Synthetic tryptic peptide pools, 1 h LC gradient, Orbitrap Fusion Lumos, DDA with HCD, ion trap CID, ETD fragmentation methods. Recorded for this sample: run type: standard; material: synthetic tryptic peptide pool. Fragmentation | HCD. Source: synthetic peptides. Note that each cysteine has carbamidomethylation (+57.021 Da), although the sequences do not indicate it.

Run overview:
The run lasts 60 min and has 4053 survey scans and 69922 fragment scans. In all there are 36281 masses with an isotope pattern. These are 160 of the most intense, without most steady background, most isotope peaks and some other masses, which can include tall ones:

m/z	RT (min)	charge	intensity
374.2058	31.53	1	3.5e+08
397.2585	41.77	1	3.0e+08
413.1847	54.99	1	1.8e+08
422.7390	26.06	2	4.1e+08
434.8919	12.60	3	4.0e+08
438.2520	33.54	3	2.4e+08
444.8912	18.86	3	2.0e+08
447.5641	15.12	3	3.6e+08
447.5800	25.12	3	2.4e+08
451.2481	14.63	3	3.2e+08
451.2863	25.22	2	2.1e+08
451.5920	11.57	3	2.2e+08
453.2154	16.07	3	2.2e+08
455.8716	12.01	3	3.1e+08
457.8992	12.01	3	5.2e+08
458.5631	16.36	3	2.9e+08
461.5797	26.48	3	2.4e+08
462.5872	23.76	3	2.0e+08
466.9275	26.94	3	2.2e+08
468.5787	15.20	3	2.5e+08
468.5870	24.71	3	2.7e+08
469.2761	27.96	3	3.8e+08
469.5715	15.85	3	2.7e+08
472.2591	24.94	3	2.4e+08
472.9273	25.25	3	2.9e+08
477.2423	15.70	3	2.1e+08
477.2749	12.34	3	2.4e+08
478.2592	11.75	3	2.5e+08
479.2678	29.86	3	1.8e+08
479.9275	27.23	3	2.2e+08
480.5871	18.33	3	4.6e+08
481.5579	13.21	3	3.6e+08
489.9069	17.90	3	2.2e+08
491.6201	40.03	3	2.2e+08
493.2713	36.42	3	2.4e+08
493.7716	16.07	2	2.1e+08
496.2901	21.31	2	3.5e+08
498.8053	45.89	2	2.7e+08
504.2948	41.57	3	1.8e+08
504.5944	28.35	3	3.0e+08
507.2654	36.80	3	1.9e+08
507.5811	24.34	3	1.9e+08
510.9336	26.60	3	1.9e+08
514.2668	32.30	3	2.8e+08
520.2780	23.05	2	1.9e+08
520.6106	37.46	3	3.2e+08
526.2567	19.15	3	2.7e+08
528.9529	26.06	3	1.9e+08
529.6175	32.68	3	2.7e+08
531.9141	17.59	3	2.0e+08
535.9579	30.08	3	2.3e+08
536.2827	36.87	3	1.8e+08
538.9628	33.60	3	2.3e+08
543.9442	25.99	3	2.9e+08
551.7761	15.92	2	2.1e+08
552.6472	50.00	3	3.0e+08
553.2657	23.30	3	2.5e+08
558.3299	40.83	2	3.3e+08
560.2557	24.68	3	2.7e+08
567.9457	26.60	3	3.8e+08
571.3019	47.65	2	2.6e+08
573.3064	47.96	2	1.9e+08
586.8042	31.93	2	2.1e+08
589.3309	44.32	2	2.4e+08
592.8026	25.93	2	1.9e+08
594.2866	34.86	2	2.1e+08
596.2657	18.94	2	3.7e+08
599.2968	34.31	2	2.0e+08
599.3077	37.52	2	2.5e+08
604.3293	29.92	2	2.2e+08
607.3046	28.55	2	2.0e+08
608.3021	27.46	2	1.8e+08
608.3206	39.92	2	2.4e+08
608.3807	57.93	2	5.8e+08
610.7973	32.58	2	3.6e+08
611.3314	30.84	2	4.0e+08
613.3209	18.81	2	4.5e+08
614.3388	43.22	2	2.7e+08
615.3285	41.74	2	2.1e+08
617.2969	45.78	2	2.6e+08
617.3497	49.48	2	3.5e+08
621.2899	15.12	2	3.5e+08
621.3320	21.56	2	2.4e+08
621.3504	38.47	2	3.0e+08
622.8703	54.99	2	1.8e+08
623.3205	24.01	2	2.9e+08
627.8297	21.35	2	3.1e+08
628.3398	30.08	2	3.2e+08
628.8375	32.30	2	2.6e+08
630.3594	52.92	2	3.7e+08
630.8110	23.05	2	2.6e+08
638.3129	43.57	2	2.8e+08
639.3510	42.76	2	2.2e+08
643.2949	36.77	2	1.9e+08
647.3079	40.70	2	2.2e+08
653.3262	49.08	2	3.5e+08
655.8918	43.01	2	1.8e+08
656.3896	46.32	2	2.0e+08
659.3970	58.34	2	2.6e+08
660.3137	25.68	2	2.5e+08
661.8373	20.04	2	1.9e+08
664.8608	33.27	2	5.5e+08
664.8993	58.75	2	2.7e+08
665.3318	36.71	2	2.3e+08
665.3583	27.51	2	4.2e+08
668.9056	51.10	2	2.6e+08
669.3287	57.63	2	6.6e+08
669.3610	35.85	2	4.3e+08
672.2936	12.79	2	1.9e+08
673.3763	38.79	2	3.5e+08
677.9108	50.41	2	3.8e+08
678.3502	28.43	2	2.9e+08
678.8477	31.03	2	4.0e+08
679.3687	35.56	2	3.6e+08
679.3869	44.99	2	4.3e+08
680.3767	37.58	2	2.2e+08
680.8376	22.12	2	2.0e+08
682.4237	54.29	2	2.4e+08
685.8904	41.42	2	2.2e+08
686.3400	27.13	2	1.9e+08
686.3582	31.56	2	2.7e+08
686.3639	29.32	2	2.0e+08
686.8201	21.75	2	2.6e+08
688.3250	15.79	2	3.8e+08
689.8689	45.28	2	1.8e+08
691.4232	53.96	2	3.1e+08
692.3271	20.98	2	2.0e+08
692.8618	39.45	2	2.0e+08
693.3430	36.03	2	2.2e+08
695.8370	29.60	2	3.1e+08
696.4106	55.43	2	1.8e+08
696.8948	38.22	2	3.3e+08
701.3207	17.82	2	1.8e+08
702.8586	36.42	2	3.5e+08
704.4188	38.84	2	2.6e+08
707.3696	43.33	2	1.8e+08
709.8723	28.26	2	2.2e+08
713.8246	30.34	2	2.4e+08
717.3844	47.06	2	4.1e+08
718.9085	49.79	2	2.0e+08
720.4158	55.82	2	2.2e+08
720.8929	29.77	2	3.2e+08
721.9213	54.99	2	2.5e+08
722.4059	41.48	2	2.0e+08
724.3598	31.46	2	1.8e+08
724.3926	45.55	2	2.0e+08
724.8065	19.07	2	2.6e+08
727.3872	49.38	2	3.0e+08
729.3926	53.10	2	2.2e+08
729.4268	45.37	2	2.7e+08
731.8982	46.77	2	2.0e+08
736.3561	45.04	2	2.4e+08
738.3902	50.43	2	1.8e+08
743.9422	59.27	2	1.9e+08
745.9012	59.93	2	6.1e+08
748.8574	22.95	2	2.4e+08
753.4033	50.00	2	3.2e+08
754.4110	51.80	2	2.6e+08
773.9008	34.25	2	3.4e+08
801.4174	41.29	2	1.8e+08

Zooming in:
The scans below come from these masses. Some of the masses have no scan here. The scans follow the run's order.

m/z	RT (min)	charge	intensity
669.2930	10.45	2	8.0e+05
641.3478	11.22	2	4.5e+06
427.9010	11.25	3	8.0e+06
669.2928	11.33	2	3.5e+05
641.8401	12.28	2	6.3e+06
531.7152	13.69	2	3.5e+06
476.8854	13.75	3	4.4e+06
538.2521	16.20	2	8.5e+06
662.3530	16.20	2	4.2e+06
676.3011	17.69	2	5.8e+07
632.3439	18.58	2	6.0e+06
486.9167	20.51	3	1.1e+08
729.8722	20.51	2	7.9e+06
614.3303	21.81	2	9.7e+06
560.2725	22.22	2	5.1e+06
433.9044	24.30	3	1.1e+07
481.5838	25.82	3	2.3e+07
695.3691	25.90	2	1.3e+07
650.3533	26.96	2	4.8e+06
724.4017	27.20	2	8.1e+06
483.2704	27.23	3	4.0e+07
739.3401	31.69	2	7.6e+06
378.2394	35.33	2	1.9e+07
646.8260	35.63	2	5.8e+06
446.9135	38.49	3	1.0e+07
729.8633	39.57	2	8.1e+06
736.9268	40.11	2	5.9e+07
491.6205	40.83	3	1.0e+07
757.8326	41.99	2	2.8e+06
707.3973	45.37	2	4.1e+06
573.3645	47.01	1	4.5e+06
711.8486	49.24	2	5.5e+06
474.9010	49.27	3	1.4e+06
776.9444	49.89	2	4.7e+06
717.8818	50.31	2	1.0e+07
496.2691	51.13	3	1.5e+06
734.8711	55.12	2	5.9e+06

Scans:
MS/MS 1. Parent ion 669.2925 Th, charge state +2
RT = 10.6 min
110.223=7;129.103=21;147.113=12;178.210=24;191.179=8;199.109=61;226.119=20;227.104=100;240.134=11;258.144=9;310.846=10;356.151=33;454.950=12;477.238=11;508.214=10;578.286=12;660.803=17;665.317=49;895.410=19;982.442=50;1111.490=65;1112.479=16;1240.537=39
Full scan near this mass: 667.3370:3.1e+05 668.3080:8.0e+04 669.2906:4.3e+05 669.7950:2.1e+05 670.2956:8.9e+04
Fragment ions:
147.113,y1
477.238,y4
578.286,y5
665.317,y6
895.410,y8
982.442,y9
1111.490,y10
1240.537,y11
227.104,b2
356.151,b3
129.103,y1-H2O
258.144,y2-NH3
199.109,a2
1112.479,y10 M+1
Best hit: PEESTESTDSQK
Estimated probability: 0.99

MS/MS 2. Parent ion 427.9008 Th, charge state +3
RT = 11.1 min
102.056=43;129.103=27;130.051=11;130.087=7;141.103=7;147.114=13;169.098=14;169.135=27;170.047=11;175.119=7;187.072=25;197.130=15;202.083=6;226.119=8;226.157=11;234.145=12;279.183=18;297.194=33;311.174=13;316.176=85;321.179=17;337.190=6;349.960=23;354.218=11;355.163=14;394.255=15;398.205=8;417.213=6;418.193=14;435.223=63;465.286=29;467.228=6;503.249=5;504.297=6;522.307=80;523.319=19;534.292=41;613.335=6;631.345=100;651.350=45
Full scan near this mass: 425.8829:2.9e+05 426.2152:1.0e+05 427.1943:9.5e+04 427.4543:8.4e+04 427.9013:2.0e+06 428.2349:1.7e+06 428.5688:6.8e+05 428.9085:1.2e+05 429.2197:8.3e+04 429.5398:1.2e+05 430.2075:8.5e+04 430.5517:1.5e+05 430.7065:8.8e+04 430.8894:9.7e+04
Fragment ions:
147.114,y1
234.145,y2
321.179,y3
435.223,y4
534.292,y5
631.345,y6
316.176,y6++
226.157,b2
297.194,b3
465.286,b5
522.307,b6
651.350,b7
129.103,y1-H2O
130.087,y1-NH3
417.213,y4-H2O
418.193,y4-NH3
613.335,y6-H2O
279.183,b3-H2O
504.297,b6-H2O
141.103,int PA-CO
169.098,int PA
169.135,int PV-CO
187.072,int GE
197.130,int PV
202.083,int NS
226.119,int PAG
311.174,int PVN
337.190,int PAPA
355.163,int PAGE
398.205,int PVNS
102.056,Imm-E
523.319,b6 M+1
Best hit: KPAPAGEPVNSSK
Estimated probability: 0.99

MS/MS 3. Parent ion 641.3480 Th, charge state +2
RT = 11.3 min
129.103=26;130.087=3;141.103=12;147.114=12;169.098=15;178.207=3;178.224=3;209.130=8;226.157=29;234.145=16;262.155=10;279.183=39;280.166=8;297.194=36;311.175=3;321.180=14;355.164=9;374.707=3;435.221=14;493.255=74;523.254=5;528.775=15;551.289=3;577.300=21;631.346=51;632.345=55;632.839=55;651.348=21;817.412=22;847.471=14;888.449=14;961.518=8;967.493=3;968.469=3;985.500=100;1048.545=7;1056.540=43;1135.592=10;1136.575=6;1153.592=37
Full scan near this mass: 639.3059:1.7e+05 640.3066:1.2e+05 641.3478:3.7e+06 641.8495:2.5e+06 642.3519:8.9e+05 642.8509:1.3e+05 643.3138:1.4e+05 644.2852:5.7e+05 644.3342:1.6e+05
Same neutral mass as scan 2, at another charge and at about the same time. The peaks in common include that scan's b2, b3, b7, y1, y2, y3, y4 and y6.
Fragment ions:
147.114,y1
234.145,y2
321.180,y3
435.221,y4
631.346,y6
817.412,y8
888.449,y9
985.500,y10
493.255,y10++
1056.540,y11
528.775,y11++
1153.592,y12
577.300,y12++
226.157,b2
297.194,b3
651.348,b7
374.707,b8++
847.471,b9
961.518,b10
1048.545,b11
1135.592,b12
129.103,y1-H2O
130.087,y1-NH3
967.493,y10-H2O
968.469,y10-NH3
1136.575,y12-NH3
209.130,b2-NH3
279.183,b3-H2O
280.166,b3-NH3
632.345,precursor-H2O++
632.839,precursor-NH3++
141.103,int PA-CO
169.098,int PA
311.175,int PVN
355.164,int PAGE
523.254,int PAPAGE
551.289,int PAGEPV
Best hit: KPAPAGEPVNSSK
Estimated probability: 0.99

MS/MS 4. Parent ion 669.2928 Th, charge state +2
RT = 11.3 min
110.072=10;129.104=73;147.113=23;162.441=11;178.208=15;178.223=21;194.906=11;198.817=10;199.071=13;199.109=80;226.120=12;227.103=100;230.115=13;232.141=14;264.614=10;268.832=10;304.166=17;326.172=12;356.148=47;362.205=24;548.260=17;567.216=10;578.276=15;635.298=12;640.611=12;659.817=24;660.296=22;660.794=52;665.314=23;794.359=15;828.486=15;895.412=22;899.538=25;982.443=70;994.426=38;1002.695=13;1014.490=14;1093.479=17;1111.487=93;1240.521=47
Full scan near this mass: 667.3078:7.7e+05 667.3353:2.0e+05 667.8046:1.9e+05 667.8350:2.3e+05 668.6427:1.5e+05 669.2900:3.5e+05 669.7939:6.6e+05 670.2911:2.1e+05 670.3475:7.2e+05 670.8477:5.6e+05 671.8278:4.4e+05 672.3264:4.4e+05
The same precursor as scan 1. The peaks in common include scan 1's b3, y1, y5, y6, y8, y9, y10 and y11.
Fragment ions:
147.113,y1
362.205,y3
578.276,y5
665.314,y6
794.359,y7
895.412,y8
982.443,y9
1111.487,y10
1240.521,y11
227.103,b2
356.148,b3
129.104,y1-H2O
1093.479,y10-H2O
199.109,a2
660.296,precursor-H2O++
Best hit: PEESTESTDSQK
Estimated probability: 0.99

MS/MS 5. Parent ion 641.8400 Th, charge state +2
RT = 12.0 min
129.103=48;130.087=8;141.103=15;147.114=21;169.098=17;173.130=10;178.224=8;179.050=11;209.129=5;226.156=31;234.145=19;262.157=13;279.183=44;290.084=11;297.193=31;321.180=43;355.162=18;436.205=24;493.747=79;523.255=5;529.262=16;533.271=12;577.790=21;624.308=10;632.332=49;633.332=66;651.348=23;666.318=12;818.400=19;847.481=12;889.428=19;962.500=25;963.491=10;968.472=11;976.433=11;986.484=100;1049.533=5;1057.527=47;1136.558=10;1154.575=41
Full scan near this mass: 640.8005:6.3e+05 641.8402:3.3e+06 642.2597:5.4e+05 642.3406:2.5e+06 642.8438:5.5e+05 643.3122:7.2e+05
Against scan 3, the neutral mass is about 0.98 Da heavier. Shared peaks include that scan's b2, b3, b7, b9, y1, y2 and y3. Moved by the same mass: scan 3's b10 to 962.500, b11 to 1049.533, b12 to 1136.558, y4 to 436.205, y6 to 632.332.
Fragment ions:
147.114,y1
234.145,y2
321.180,y3
436.205,y4
632.332,y6
818.400,y8
889.428,y9
986.484,y10
493.747,y10++
1057.527,y11
529.262,y11++
1154.575,y12
577.790,y12++
226.156,b2
297.193,b3
651.348,b7
847.481,b9
962.500,b10
1049.533,b11
1136.558,b12
129.103,y1-H2O
130.087,y1-NH3
968.472,y10-H2O
209.129,b2-NH3
279.183,b3-H2O
633.332,precursor-NH3++
141.103,int PA-CO
169.098,int PA
355.162,int PAGE
523.255,int PAPAGE
963.491,b10 M+1
Best hit: KPAPAGEPVN[+0.9840]SSK
Estimated probability: 0.99

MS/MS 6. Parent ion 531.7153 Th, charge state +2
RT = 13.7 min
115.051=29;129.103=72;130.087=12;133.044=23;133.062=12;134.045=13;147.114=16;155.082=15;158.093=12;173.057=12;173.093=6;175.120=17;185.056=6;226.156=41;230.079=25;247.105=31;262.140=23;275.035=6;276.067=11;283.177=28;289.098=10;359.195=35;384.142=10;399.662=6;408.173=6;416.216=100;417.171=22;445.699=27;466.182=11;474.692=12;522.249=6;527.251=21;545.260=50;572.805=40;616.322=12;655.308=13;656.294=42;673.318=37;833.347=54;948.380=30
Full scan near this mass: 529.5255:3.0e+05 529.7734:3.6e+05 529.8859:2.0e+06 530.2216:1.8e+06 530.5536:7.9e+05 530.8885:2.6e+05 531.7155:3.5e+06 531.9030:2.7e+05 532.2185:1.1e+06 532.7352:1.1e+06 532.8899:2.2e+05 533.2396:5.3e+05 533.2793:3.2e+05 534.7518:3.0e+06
Fragment ions:
134.045,y1
262.140,y2
359.195,y3
416.216,y4
545.260,y5
673.318,y6
833.347,y7
948.380,y8
474.692,y8++
115.051,b2
230.079,b3
527.251,y5-H2O
655.308,y6-H2O
656.294,y6-NH3
408.173,y7-H2O++
466.182,y8-NH3++
155.082,int GP
173.057,int GD
226.156,int PK
276.067,int DC
283.177,int GPK
289.098,int CQ
133.044,Imm-C(cam)
Best hit: GGDCQEGPKD
Estimated probability: 0.99

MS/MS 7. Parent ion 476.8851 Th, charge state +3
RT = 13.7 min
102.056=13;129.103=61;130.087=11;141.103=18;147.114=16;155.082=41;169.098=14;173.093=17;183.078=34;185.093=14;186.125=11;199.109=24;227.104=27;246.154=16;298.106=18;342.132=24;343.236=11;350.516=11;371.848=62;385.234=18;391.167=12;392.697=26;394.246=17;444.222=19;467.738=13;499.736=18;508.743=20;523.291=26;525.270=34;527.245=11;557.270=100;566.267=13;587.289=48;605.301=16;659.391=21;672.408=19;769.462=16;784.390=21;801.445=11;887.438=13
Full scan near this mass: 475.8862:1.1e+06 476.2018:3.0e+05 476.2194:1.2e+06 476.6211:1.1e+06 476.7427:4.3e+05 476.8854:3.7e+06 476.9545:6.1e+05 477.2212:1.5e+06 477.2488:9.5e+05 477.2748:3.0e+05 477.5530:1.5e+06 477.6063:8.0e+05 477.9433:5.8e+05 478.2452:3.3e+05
Fragment ions: no assignments
Best hit: no peptide assigned

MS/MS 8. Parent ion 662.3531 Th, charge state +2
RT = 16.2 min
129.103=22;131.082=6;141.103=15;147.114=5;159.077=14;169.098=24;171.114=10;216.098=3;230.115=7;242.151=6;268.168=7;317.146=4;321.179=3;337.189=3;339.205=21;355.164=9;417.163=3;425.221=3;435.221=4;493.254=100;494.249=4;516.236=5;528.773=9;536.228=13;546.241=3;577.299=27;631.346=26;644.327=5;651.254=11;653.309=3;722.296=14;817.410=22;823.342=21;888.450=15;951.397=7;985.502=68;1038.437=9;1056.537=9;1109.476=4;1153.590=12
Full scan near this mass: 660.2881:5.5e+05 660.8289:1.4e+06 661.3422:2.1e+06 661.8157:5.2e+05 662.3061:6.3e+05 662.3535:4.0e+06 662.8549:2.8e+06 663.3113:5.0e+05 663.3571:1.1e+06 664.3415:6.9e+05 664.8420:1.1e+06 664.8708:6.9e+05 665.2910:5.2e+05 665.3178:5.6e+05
Against scan 3, the neutral mass is about 42.01 Da heavier. The peaks in common include that scan's y8, y9, y10, y10++, y11, y11++, y12 and y12++. Shifted by that mass: scan 3's b2 to 268.168, b3 to 339.205.
Fragment ions:
147.114,y1
321.179,y3
435.221,y4
631.346,y6
817.410,y8
888.450,y9
985.502,y10
493.254,y10++
1056.537,y11
528.773,y11++
1153.590,y12
577.299,y12++
171.114,b1
268.168,b2
339.205,b3
129.103,y1-H2O
141.103,int PA-CO
169.098,int PA
337.189,int PAPA
355.164,int PAGE
Best hit: [+42.0106]-KPAPAGEPVNSSK
Estimated probability: 0.50
Alternatives: K[+42.0106]PAPAGEPVNSSK (0.40)
The site of the modification is ambiguous.

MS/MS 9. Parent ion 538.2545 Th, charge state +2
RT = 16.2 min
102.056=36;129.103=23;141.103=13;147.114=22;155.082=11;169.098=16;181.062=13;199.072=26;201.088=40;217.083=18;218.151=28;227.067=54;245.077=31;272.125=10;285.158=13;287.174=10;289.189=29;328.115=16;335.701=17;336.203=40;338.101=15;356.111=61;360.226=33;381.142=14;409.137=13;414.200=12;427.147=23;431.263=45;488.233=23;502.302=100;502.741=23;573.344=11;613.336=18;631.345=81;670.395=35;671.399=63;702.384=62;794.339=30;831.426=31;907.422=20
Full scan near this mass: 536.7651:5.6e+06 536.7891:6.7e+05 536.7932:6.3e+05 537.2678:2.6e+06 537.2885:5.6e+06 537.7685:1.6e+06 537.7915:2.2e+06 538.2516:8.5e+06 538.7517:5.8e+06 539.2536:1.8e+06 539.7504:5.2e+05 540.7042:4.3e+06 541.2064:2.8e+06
Fragment ions:
147.114,y1
218.151,y2
289.189,y3
360.226,y4
431.263,y5
502.302,y6
631.345,y7
702.384,y8
831.426,y9
245.077,b2
129.103,y1-H2O
613.336,y7-H2O
227.067,b2-H2O
356.111,b3-H2O
427.147,b4-H2O
102.056,a1
217.083,a2
201.088,int EA
272.125,int AEA
285.158,int AAAA
Best hit: EDEAEAAAAAK
Estimated probability: 0.99

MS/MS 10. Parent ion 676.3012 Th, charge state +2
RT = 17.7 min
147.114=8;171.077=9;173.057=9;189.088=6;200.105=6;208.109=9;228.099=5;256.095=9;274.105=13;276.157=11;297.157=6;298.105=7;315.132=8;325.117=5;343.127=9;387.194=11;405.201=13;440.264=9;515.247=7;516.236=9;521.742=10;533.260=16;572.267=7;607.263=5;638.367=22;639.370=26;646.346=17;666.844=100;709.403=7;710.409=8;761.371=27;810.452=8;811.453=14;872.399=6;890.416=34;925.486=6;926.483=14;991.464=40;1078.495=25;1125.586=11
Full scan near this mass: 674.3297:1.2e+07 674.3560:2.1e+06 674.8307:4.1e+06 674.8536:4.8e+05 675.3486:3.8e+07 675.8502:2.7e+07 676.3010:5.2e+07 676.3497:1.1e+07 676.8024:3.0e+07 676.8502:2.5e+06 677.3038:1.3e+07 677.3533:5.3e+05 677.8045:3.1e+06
Fragment ions:
147.114,y1
276.157,y2
405.201,y3
533.260,y4
646.346,y5
761.371,y6
890.416,y7
991.464,y8
1078.495,y9
173.057,b2
274.105,b3
387.194,y3-H2O
515.247,y4-H2O
516.236,y4-NH3
872.399,y7-H2O
256.095,b3-H2O
343.127,b4-H2O
171.077,int TS-H2O
189.088,int TS
Best hit: GDTSTEDIQEEK
Estimated probability: 0.99
Probable second peptide in the scan: QPAQDTAPTPAPR (2+), giving b3 297.157, y4 440.264, y6 638.367, y7 709.403, y8 810.452, y9 925.486

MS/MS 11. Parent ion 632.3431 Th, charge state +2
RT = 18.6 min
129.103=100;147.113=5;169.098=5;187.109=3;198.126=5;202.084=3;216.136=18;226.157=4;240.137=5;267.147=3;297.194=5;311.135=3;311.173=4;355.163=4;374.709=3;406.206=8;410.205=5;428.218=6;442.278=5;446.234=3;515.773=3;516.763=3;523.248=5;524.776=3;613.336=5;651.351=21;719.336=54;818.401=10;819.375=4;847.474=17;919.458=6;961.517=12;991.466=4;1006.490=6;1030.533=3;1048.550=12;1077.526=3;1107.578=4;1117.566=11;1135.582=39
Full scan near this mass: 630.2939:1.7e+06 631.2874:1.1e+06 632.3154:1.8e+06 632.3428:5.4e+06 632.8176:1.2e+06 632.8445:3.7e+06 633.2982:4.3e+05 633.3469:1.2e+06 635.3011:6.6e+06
Compared with scan 2, the neutral mass is about 18.01 Da lighter. The peaks in common include that scan's b2, b3, b7 and y1. Shifted by that mass: that scan's y2 to 216.136, y6 to 613.336.
Fragment ions:
147.113,y1
216.136,y2
613.336,y6
1135.582,y12
226.157,b2
297.194,b3
651.351,b7
374.709,b8++
847.474,b9
961.517,b10
1048.550,b11
524.776,b11++
1117.566,b12
129.103,y1-H2O
198.126,y2-H2O
1030.533,b11-H2O
515.773,b11-H2O++
240.137,int APA
311.173,int PVN
355.163,int PAGE
523.248,int PAPAGE
Best hit: KPAPAGEPVNSS[-18.0106]K
Estimated probability: 0.80

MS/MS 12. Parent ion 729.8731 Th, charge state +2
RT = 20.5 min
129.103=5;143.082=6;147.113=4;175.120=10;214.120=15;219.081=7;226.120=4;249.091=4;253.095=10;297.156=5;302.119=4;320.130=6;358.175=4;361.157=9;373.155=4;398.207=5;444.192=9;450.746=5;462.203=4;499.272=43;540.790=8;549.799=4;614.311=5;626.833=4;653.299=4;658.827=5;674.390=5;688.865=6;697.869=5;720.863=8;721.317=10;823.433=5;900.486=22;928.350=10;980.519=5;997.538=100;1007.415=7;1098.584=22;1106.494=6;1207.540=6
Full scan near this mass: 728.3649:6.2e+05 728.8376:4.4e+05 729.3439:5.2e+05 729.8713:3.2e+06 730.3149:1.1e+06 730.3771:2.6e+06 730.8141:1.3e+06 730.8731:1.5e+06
Fragment ions:
175.120,y1
674.390,y5
900.486,y7
450.746,y7++
997.538,y8
499.272,y8++
1098.584,y9
549.799,y9++
143.082,b2
214.120,b3
361.157,b4
462.203,b5
980.519,y8-NH3
540.790,y9-H2O++
614.311,y10-H2O++
297.156,b4-CH4SO
398.207,b5-CH4SO
444.192,b5-H2O
697.869,precursor-CH4SO++
720.863,precursor-H2O++
219.081,int AM[+15.9949]
249.091,int M[+15.9949]T
302.119,int AM[+15.9949]T-H2O
320.130,int AM[+15.9949]T
Best hit: AAAM[+15.9949]TPPEEELKR
Estimated probability: 0.99

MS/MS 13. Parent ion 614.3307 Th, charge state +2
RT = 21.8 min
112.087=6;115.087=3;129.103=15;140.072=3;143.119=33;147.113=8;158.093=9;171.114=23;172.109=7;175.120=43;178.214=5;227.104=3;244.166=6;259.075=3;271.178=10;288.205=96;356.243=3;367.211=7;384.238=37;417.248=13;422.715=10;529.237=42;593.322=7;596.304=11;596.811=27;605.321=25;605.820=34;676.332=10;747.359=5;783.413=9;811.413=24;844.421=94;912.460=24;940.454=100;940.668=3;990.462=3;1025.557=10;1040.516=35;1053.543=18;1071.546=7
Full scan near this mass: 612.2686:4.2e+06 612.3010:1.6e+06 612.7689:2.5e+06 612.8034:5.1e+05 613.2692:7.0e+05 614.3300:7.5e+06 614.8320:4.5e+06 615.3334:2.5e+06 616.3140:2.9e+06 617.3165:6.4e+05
Fragment ions:
175.120,y1
288.205,y2
417.248,y3
844.421,y7
422.715,y7++
171.114,b2
384.238,b4
811.413,b8
940.454,b9
1053.543,b10
158.093,y1-NH3
271.178,y2-NH3
1040.516,y9-NH3
367.211,b4-NH3
143.119,a2
356.243,a4
783.413,a8
912.460,a9
1025.557,a10
605.321,precursor-H2O++
605.820,precursor-NH3++
112.087,Imm-R-NH3
Best hit: AVGRPSNEELR
Estimated probability: 0.99

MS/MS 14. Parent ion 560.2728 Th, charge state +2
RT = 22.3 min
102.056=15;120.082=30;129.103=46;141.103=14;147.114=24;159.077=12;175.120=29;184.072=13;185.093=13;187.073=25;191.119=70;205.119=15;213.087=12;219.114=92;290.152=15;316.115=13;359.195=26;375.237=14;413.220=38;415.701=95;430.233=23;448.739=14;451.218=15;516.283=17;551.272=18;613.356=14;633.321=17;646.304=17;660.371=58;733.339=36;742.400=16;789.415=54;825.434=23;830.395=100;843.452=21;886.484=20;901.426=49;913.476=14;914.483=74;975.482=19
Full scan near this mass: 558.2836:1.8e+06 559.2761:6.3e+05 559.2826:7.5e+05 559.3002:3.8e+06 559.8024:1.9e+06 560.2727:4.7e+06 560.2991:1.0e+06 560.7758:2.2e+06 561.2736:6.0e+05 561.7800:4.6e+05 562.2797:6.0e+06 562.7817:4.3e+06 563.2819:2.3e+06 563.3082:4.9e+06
Fragment ions:
147.114,y1
359.195,y3
430.233,y4
646.304,y6
733.339,y7
830.395,y8
415.701,y8++
901.426,y9
451.218,y9++
219.114,b2
290.152,b3
129.103,y1-H2O
191.119,a2
551.272,precursor-H2O++
159.077,int DA-CO
185.093,int PS
187.073,int DA
213.087,int PD
120.082,Imm-F
Best hit: FAAPSTDAPDK
Estimated probability: 0.99

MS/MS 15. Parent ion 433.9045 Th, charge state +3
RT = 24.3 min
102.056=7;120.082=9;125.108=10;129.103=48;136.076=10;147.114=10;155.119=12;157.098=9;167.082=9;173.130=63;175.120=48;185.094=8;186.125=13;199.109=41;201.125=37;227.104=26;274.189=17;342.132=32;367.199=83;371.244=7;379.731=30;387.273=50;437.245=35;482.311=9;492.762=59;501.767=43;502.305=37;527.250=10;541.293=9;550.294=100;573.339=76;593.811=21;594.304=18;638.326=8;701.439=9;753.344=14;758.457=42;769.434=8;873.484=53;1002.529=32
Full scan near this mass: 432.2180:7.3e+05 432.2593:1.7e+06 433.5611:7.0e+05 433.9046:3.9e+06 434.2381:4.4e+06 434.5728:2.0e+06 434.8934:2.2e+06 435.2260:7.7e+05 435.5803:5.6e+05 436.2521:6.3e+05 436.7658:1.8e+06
Fragment ions:
175.120,y1
274.189,y2
387.273,y3
502.305,y4
573.339,y5
701.439,y6
758.457,y7
379.731,y7++
873.484,y8
437.245,y8++
1002.529,y9
501.767,y9++
550.294,y10++
367.199,y10+++
593.811,y11++
201.125,b2
492.762,y9-H2O++
541.293,y10-H2O++
173.130,a2
157.098,int SP-CO
167.082,int SP-H2O
185.094,int SP
186.125,int GK
199.109,int PE-CO
227.104,int PE
342.132,int PED
527.250,int PEDGK
102.056,Imm-E
594.304,y11++ M+1
Best hit: LSPEDGKADIVR
Estimated probability: 0.99

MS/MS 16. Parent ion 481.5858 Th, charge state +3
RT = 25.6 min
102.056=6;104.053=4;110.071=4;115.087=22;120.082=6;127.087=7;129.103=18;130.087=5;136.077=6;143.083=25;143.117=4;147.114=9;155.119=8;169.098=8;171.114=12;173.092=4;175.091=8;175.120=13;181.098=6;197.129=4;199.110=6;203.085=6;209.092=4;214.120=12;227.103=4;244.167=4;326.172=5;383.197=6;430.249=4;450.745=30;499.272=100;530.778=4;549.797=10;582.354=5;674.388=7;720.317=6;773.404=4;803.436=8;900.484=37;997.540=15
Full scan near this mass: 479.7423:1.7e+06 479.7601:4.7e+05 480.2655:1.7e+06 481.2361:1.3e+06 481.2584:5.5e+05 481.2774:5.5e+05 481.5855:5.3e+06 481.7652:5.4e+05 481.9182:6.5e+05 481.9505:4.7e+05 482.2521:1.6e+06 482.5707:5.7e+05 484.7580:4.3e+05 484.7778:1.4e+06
Against scan 12, the neutral mass is about 16.00 Da lighter. Shared peaks include that scan's b3, y1, y5, y7, y7++, y8, y8++ and y9++.
Fragment ions:
175.120,y1
674.388,y5
803.436,y6
900.484,y7
450.745,y7++
997.540,y8
499.272,y8++
549.797,y9++
143.083,b2
214.120,b3
115.087,a2
171.114,int TP-CO
175.091,int AM-CO
181.098,int TP-H2O
199.110,int TP
203.085,int AM
209.092,int PE-H2O
227.103,int PE
102.056,Imm-E
104.053,Imm-M
Best hit: AAAMTPPEEELKR
Estimated probability: 0.99

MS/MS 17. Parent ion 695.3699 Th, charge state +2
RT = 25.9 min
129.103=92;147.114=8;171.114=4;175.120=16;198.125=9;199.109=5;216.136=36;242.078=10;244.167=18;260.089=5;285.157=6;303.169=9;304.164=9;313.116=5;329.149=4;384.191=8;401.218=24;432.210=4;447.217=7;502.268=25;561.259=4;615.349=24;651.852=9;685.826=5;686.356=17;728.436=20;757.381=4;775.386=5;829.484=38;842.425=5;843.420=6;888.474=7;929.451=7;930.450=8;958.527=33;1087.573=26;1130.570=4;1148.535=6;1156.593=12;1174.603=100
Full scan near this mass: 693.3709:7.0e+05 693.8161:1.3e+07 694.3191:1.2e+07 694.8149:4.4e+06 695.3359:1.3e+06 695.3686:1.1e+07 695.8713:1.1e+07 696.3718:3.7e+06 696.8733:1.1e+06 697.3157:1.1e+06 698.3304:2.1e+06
Fragment ions:
175.120,y1
304.164,y2
401.218,y3
502.268,y4
615.349,y5
728.436,y6
829.484,y7
958.527,y8
1087.573,y9
1174.603,y10
651.852,y11++
216.136,b2
303.169,b3
432.210,b4
561.259,b5
775.386,b7
888.474,b8
384.191,y3-NH3
1156.593,y10-H2O
198.125,b2-H2O
199.109,b2-NH3
285.157,b3-H2O
757.381,b7-H2O
Best hit: SKSEETLLTPER
Estimated probability: 0.99

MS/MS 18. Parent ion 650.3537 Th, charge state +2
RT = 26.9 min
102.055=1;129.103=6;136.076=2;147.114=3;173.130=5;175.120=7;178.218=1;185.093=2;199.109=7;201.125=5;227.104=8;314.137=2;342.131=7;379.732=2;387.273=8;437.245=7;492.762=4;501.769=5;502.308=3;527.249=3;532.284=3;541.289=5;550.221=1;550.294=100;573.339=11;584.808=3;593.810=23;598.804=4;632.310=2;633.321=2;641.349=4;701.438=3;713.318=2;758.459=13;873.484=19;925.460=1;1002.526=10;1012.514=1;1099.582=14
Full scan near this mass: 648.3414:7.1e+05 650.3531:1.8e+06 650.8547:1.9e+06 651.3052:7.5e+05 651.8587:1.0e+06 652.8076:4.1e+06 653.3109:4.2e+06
Same neutral mass as scan 15, in a different charge state, but 3 min later. Recurring here: that scan's y7, y7++, y8, y8++, y9, y9++, y10++ and y11++.
Fragment ions:
175.120,y1
387.273,y3
573.339,y5
701.438,y6
758.459,y7
379.732,y7++
873.484,y8
437.245,y8++
1002.526,y9
501.769,y9++
1099.582,y10
550.294,y10++
593.810,y11++
201.125,b2
492.762,y9-H2O++
541.289,y10-H2O++
584.808,y11-H2O++
173.130,a2
641.349,precursor-H2O++
185.093,int SP
199.109,int PE-CO
227.104,int PE
314.137,int SPE
342.131,int PED
527.249,int PEDGK
102.055,Imm-E
Best hit: LSPEDGKADIVR
Estimated probability: 0.99

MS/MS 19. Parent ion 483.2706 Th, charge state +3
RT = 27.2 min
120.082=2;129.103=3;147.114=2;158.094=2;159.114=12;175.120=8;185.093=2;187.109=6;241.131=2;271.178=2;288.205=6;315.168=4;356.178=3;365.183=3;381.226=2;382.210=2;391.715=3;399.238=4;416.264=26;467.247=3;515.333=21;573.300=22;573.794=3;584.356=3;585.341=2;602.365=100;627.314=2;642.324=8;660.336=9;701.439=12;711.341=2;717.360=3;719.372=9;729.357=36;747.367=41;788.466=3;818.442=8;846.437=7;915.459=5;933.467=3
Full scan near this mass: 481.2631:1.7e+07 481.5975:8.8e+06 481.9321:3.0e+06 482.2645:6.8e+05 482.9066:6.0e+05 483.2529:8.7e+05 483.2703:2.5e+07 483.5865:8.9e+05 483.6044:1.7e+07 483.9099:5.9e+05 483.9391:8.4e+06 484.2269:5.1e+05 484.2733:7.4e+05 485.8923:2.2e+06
Fragment ions:
175.120,y1
288.205,y2
416.264,y3
515.333,y4
602.365,y5
701.439,y6
788.466,y7
573.300,b5
660.336,b6
747.367,b7
846.437,b8
933.467,b9
158.094,y1-NH3
271.178,y2-NH3
399.238,y3-NH3
584.356,y5-H2O
585.341,y5-NH3
241.131,b2-NH3
642.324,b6-H2O
729.357,b7-H2O
365.183,b7-H2O++
915.459,b9-H2O
719.372,a7
818.442,a8
159.114,int SV-CO
187.109,int SV
315.168,int SVQ
Best hit: TRVTDSSVSVQLR
Estimated probability: 0.99

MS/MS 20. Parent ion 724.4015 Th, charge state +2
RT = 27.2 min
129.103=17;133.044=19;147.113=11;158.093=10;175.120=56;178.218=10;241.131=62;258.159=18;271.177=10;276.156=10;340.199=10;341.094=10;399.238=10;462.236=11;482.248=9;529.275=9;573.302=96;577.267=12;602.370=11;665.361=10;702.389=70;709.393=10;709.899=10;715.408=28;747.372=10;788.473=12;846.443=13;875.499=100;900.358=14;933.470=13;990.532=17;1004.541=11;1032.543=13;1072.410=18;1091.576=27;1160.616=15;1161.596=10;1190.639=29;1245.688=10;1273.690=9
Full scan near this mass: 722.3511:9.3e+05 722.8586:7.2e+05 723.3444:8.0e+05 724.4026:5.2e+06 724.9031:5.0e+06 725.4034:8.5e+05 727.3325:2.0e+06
The same neutral mass as scan 19, at another charge and at about the same time. Shared peaks include scan 19's b5, b7, b8, b9, y1, y5 and y7.
Fragment ions:
175.120,y1
602.370,y5
788.473,y7
875.499,y8
990.532,y9
1091.576,y10
1190.639,y11
258.159,b2
573.302,b5
747.372,b7
846.443,b8
933.470,b9
1032.543,b10
1160.616,b11
1273.690,b12
158.093,y1-NH3
271.177,y2-NH3
399.238,y3-NH3
665.361,y12-NH3++
241.131,b2-NH3
340.199,b3-NH3
1004.541,a10
1245.688,a12
715.408,precursor-H2O++
Best hit: TRVTDSSVSVQLR
Estimated probability: 0.99

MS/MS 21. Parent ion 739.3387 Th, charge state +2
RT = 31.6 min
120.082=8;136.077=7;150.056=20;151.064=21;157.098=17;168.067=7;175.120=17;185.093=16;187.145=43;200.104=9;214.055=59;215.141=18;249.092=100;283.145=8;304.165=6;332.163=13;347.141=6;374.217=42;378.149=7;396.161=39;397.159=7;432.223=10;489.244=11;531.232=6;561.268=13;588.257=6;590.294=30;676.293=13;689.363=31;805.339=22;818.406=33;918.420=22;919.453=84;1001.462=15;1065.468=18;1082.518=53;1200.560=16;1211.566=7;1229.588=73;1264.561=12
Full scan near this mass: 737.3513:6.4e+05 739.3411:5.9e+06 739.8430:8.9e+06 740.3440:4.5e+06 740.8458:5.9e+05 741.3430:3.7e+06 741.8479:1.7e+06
Fragment ions:
175.120,y1
374.217,y3
489.244,y4
590.294,y5
689.363,y6
818.406,y7
919.453,y8
1082.518,y9
1229.588,y10
249.092,b2
396.161,b3
1211.566,y10-H2O
185.093,b2-CH4SO
332.163,b3-CH4SO
378.149,b3-H2O
200.104,int AQ
120.082,Imm-F
136.077,Imm-Y
397.159,b3 M+1
Best hit: TM[+15.9949]FYTEVTDAQR
Estimated probability: 0.99

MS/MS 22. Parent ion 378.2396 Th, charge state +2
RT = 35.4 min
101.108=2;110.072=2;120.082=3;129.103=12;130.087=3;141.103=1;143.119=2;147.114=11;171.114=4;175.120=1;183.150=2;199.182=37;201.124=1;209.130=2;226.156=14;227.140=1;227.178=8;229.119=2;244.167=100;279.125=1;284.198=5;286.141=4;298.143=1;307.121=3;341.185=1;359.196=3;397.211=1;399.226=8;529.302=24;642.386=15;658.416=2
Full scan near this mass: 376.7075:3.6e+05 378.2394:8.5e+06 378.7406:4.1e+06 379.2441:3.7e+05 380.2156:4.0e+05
Fragment ions:
147.114,y1
244.167,y2
359.196,y3
529.302,y5
642.386,y6
227.178,b2
284.198,b3
129.103,y1-H2O
130.087,y1-NH3
226.156,y2-H2O
227.140,y2-NH3
341.185,y3-H2O
199.182,a2
143.119,int LG-CO
171.114,int LG
201.124,int LD-CO
229.119,int LD
286.141,int GLD
399.226,int LGLD
101.108,Imm-K
Best hit: ILGLDPK
Estimated probability: 0.99

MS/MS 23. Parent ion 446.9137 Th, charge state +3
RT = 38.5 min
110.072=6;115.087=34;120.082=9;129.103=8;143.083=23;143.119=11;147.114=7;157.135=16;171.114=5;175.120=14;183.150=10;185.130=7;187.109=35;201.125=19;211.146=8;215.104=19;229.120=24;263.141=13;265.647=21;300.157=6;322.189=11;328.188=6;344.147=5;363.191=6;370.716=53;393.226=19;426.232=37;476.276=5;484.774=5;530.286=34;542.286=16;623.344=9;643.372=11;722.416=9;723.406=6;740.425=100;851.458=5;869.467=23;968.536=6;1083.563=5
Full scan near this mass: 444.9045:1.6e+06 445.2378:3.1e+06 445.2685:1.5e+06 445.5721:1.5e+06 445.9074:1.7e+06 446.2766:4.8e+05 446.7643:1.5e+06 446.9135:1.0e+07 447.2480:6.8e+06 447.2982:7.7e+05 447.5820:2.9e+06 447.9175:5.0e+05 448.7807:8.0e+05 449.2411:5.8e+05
Fragment ions:
175.120,y1
322.189,y2
393.226,y3
530.286,y4
265.647,y4++
643.372,y5
740.425,y6
370.716,y6++
869.467,y7
968.536,y8
484.774,y8++
1083.563,y9
542.286,y9++
143.083,b2
851.458,y7-H2O
426.232,y7-H2O++
115.087,a2
157.135,int AL-CO
183.150,int PI-CO
185.130,int AL
187.109,int DV-CO
201.125,int LD-CO
211.146,int PI
215.104,int DV
229.120,int LD
300.157,int ALD
328.188,int LDV
344.147,int DVE
110.072,Imm-H
120.082,Imm-F
Best hit: AALDVEPIHAFR
Estimated probability: 0.99

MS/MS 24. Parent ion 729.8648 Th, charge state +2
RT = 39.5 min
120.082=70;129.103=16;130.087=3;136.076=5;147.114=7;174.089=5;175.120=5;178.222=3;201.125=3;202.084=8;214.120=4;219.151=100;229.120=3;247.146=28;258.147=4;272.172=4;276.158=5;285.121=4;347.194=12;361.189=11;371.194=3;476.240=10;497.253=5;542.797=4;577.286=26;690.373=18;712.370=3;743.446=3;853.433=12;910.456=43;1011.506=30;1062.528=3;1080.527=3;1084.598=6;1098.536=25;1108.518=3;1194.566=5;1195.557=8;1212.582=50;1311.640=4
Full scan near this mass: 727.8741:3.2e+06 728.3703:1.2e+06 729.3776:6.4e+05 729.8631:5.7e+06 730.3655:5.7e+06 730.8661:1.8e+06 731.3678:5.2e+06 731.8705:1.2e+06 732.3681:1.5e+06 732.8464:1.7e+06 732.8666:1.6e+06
Fragment ions:
147.114,y1
276.158,y2
347.194,y3
476.240,y4
577.286,y5
690.373,y6
853.433,y7
910.456,y8
1011.506,y9
1098.536,y10
1212.582,y11
1311.640,y12
247.146,b2
361.189,b3
129.103,y1-H2O
130.087,y1-NH3
258.147,y2-H2O
497.253,y9-H2O++
1080.527,y10-H2O
1194.566,y11-H2O
1195.557,y11-NH3
219.151,a2
174.089,int NS-CO
202.084,int NS
214.120,int VN
120.082,Imm-F
136.076,Imm-Y
Best hit: FVNSTGYLTEAEK
Estimated probability: 0.99

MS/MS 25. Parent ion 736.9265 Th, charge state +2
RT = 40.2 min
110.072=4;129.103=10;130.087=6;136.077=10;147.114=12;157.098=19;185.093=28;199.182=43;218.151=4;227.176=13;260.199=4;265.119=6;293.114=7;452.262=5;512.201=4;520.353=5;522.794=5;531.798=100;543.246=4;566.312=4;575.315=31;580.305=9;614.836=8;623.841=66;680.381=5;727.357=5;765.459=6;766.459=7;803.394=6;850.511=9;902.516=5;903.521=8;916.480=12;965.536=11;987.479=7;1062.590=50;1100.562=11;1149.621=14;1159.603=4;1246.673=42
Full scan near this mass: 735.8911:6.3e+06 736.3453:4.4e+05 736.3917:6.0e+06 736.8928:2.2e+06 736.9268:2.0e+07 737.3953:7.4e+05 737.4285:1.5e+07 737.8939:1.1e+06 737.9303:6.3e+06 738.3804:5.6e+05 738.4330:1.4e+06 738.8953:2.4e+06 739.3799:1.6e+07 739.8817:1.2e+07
Fragment ions:
147.114,y1
260.199,y2
520.353,y4
850.511,y7
965.536,y8
1062.590,y9
531.798,y9++
1149.621,y10
575.315,y10++
1246.673,y11
623.841,y11++
680.381,y12++
227.176,b2
1100.562,b10
129.103,y1-H2O
130.087,y1-NH3
522.794,y9-H2O++
566.312,y10-H2O++
614.836,y11-H2O++
199.182,a2
157.098,int PS-CO
185.093,int PS
512.201,int PSPDD
543.246,int PDDSK
Best hit: IIPSPDDSKFLLK
Estimated probability: 0.99

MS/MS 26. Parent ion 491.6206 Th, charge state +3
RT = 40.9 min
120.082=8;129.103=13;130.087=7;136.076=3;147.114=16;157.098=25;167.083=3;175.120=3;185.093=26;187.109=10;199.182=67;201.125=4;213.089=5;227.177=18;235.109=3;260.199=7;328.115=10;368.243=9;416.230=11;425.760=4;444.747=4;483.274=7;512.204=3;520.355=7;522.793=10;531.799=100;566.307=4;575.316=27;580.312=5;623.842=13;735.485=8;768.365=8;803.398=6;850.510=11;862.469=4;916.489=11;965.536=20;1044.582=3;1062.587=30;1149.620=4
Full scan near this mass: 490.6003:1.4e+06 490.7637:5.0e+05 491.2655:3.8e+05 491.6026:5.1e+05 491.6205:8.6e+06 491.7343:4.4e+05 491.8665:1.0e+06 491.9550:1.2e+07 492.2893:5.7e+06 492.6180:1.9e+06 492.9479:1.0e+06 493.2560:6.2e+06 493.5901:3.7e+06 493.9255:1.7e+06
Same neutral mass as scan 25, in a different charge state. Shared peaks include that scan's y4, y7, y8, y9, y9++, y10, y10++ and y11++.
Fragment ions:
147.114,y1
260.199,y2
520.355,y4
735.485,y6
368.243,y6++
850.510,y7
425.760,y7++
965.536,y8
483.274,y8++
1062.587,y9
531.799,y9++
1149.620,y10
575.316,y10++
623.842,y11++
416.230,y11+++
227.177,b2
129.103,y1-H2O
130.087,y1-NH3
1044.582,y9-H2O
522.793,y9-H2O++
566.307,y10-H2O++
199.182,a2
157.098,int PS-CO
167.083,int PS-H2O
185.093,int PS
213.089,int PD
328.115,int PDD
512.204,int PSPDD
120.082,Imm-F
Best hit: IIPSPDDSKFLLK
Estimated probability: 0.99

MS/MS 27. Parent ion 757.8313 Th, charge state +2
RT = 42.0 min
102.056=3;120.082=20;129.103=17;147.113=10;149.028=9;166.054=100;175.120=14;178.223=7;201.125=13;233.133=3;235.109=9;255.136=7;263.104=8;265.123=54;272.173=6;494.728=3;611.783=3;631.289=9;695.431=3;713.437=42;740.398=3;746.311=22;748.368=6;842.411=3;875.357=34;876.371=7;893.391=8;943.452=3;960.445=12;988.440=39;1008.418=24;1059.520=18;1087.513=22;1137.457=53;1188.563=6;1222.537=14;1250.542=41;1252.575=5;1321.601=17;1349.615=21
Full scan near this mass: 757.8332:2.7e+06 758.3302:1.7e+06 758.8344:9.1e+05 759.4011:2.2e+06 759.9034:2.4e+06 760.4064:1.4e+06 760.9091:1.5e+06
Fragment ions:
166.054,y1
265.123,y2
263.104,b2
631.289,b5
893.391,b7
1008.418,b8
1137.457,b9
1250.542,b10
1349.615,b11
201.125,y2-CH4SO
1188.563,y10-CH4SO
235.109,a2
1222.537,a10
1321.601,a11
746.311,int PDRFDD
102.056,Imm-E
120.082,Imm-F
Best hit: FDPDRFDDELVM[+15.9949]
Estimated probability: 0.99

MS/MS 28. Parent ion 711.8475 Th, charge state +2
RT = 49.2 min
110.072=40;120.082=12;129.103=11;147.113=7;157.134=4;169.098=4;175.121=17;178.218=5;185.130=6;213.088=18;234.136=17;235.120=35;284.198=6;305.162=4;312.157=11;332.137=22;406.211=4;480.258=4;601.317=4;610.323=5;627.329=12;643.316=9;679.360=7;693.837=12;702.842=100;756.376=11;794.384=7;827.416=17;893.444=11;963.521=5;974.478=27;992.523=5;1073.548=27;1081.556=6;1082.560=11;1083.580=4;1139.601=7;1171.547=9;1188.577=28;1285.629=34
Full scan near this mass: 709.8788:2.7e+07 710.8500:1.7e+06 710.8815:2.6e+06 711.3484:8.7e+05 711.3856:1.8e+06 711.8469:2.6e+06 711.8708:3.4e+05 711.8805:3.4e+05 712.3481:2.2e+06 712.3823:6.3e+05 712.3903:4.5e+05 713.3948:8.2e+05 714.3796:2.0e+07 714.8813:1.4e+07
Fragment ions:
175.121,y1
480.258,y4
627.329,y5
756.376,y6
827.416,y7
974.478,y8
1073.548,y9
1188.577,y10
1285.629,y11
643.316,y11++
235.120,b2
1171.547,y10-NH3
332.137,b3-H2O
702.842,precursor-H2O++
213.088,int PD
312.157,int PDV
110.072,Imm-H
120.082,Imm-F
Best hit: HPDVFAEFFSAR
Estimated probability: 0.99

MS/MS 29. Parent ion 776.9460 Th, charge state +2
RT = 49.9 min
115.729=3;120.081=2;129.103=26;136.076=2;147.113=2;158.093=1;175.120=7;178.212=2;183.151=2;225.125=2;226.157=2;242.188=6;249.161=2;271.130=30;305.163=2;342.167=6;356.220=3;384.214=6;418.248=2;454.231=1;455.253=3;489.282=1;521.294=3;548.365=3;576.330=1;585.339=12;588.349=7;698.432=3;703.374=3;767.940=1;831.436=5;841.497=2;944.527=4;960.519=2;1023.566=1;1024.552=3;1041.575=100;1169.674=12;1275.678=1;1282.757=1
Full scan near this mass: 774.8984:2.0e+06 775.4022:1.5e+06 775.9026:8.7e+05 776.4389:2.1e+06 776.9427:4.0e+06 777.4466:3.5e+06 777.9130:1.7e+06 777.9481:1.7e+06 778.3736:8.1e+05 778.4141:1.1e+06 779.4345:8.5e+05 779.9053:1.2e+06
Fragment ions:
175.120,y1
489.282,y4
588.349,y5
703.374,y6
831.436,y7
944.527,y8
1041.575,y9
521.294,y9++
1169.674,y10
585.339,y10++
1282.757,y11
698.432,y12++
271.130,b2
384.214,b3
158.093,y1-NH3
1023.566,y9-H2O
1024.552,y9-NH3
576.330,y10-H2O++
356.220,a3
767.940,precursor-H2O++
226.157,int KP
242.188,int LK
454.231,int PIQD
Best hit: [+42.0106]-DLLKPIQDVNSLR
Estimated probability: 0.85

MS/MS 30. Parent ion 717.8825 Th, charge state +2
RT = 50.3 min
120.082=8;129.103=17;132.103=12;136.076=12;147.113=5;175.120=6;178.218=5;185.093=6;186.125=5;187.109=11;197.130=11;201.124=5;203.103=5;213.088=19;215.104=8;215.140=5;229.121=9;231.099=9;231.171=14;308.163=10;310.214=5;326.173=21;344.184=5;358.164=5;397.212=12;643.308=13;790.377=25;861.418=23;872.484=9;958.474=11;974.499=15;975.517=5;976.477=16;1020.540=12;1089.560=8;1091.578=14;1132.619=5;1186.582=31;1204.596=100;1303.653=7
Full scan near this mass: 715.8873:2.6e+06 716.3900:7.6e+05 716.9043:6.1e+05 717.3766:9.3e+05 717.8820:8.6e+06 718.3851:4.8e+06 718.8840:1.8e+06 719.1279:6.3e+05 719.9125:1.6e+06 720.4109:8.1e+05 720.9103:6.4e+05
Fragment ions:
132.103,y1
231.171,y2
1020.540,y8
1091.578,y9
231.099,b2
344.184,b3
976.477,b8
1089.560,b9
1204.596,b10
1303.653,b11
213.088,b2-H2O
326.173,b3-H2O
397.212,b4-H2O
958.474,b8-H2O
1186.582,b10-H2O
203.103,a2
187.109,int DV-CO
197.130,int TL-H2O
201.124,int LD-CO
215.104,int DV
215.140,int TL
229.121,int LD
358.164,int ELD
120.082,Imm-F
Best hit: ETLAFREELDVL
Estimated probability: 0.99

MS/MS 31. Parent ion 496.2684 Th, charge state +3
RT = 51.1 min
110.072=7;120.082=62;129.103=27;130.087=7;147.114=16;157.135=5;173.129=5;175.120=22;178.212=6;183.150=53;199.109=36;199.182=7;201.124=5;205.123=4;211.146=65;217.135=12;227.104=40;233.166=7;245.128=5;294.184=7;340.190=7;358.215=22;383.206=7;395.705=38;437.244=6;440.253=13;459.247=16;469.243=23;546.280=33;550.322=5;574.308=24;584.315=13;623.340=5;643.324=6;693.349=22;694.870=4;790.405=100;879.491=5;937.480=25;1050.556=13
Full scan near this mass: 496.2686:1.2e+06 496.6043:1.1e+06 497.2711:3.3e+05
Fragment ions:
175.120,y1
459.247,y3
546.280,y4
693.349,y5
790.405,y6
395.705,y6++
937.480,y7
469.243,y7++
1050.556,y8
574.308,y9++
383.206,y9+++
211.146,b2
340.190,b3
437.244,b4
550.322,b5
183.150,a2
199.109,int PE-CO
217.135,int FP-CO
227.104,int PE
245.128,int FP
358.215,int PLF
584.315,int PEPLF
110.072,Imm-H
120.082,Imm-F
Best hit: LPEPLFPFSHFR
Estimated probability: 0.99

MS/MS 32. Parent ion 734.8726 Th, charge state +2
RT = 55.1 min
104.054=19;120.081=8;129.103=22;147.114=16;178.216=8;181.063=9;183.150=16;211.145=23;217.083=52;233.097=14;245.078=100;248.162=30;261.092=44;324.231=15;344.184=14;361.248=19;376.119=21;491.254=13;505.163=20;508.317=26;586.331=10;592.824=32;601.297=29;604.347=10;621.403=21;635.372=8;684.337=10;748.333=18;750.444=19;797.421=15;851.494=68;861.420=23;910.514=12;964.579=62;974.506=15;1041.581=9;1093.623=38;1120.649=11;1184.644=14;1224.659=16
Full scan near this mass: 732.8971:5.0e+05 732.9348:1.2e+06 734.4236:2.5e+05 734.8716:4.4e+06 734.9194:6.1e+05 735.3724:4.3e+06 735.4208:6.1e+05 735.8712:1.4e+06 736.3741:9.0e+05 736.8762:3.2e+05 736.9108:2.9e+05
Fragment ions:
147.114,y1
248.162,y2
361.248,y3
508.317,y4
621.403,y5
750.444,y6
851.494,y7
964.579,y8
1093.623,y9
261.092,b2
376.119,b3
505.163,b4
129.103,y1-H2O
233.097,a2
217.083,int DE-CO
245.078,int DE
344.184,int ELT
491.254,int TELF
104.054,Imm-M
120.081,Imm-F
Best hit: EMDELTELFITK
Estimated probability: 0.99

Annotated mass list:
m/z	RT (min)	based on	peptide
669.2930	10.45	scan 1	PEESTESTDSQK
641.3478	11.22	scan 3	KPAPAGEPVNSSK
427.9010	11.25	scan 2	KPAPAGEPVNSSK
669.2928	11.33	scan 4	PEESTESTDSQK
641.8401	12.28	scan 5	KPAPAGEPVN[+0.9840]SSK
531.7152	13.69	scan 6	GGDCQEGPKD
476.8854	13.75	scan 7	not assigned
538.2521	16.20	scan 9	EDEAEAAAAAK
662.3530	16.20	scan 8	[+42.0106]-KPAPAGEPVNSSK (site uncertain)
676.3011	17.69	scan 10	GDTSTEDIQEEK
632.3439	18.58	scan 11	KPAPAGEPVNSS[-18.0106]K (uncertain)
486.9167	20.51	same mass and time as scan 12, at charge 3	AAAM[+15.9949]TPPEEELKR
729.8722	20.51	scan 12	AAAM[+15.9949]TPPEEELKR
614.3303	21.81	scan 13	AVGRPSNEELR
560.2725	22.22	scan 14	FAAPSTDAPDK
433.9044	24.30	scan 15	LSPEDGKADIVR
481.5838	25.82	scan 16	AAAMTPPEEELKR
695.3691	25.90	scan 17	SKSEETLLTPER
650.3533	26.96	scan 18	LSPEDGKADIVR
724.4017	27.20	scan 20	TRVTDSSVSVQLR
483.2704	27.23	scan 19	TRVTDSSVSVQLR
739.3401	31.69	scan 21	TM[+15.9949]FYTEVTDAQR
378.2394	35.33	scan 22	ILGLDPK
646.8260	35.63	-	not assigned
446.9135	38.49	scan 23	AALDVEPIHAFR
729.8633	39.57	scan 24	FVNSTGYLTEAEK
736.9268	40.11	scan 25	IIPSPDDSKFLLK
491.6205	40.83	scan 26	IIPSPDDSKFLLK
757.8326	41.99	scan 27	FDPDRFDDELVM[+15.9949]
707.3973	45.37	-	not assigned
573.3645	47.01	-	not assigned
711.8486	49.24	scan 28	HPDVFAEFFSAR
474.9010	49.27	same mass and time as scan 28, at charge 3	HPDVFAEFFSAR
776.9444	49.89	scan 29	[+42.0106]-DLLKPIQDVNSLR
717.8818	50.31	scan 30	ETLAFREELDVL
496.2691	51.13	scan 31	LPEPLFPFSHFR
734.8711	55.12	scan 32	EMDELTELFITK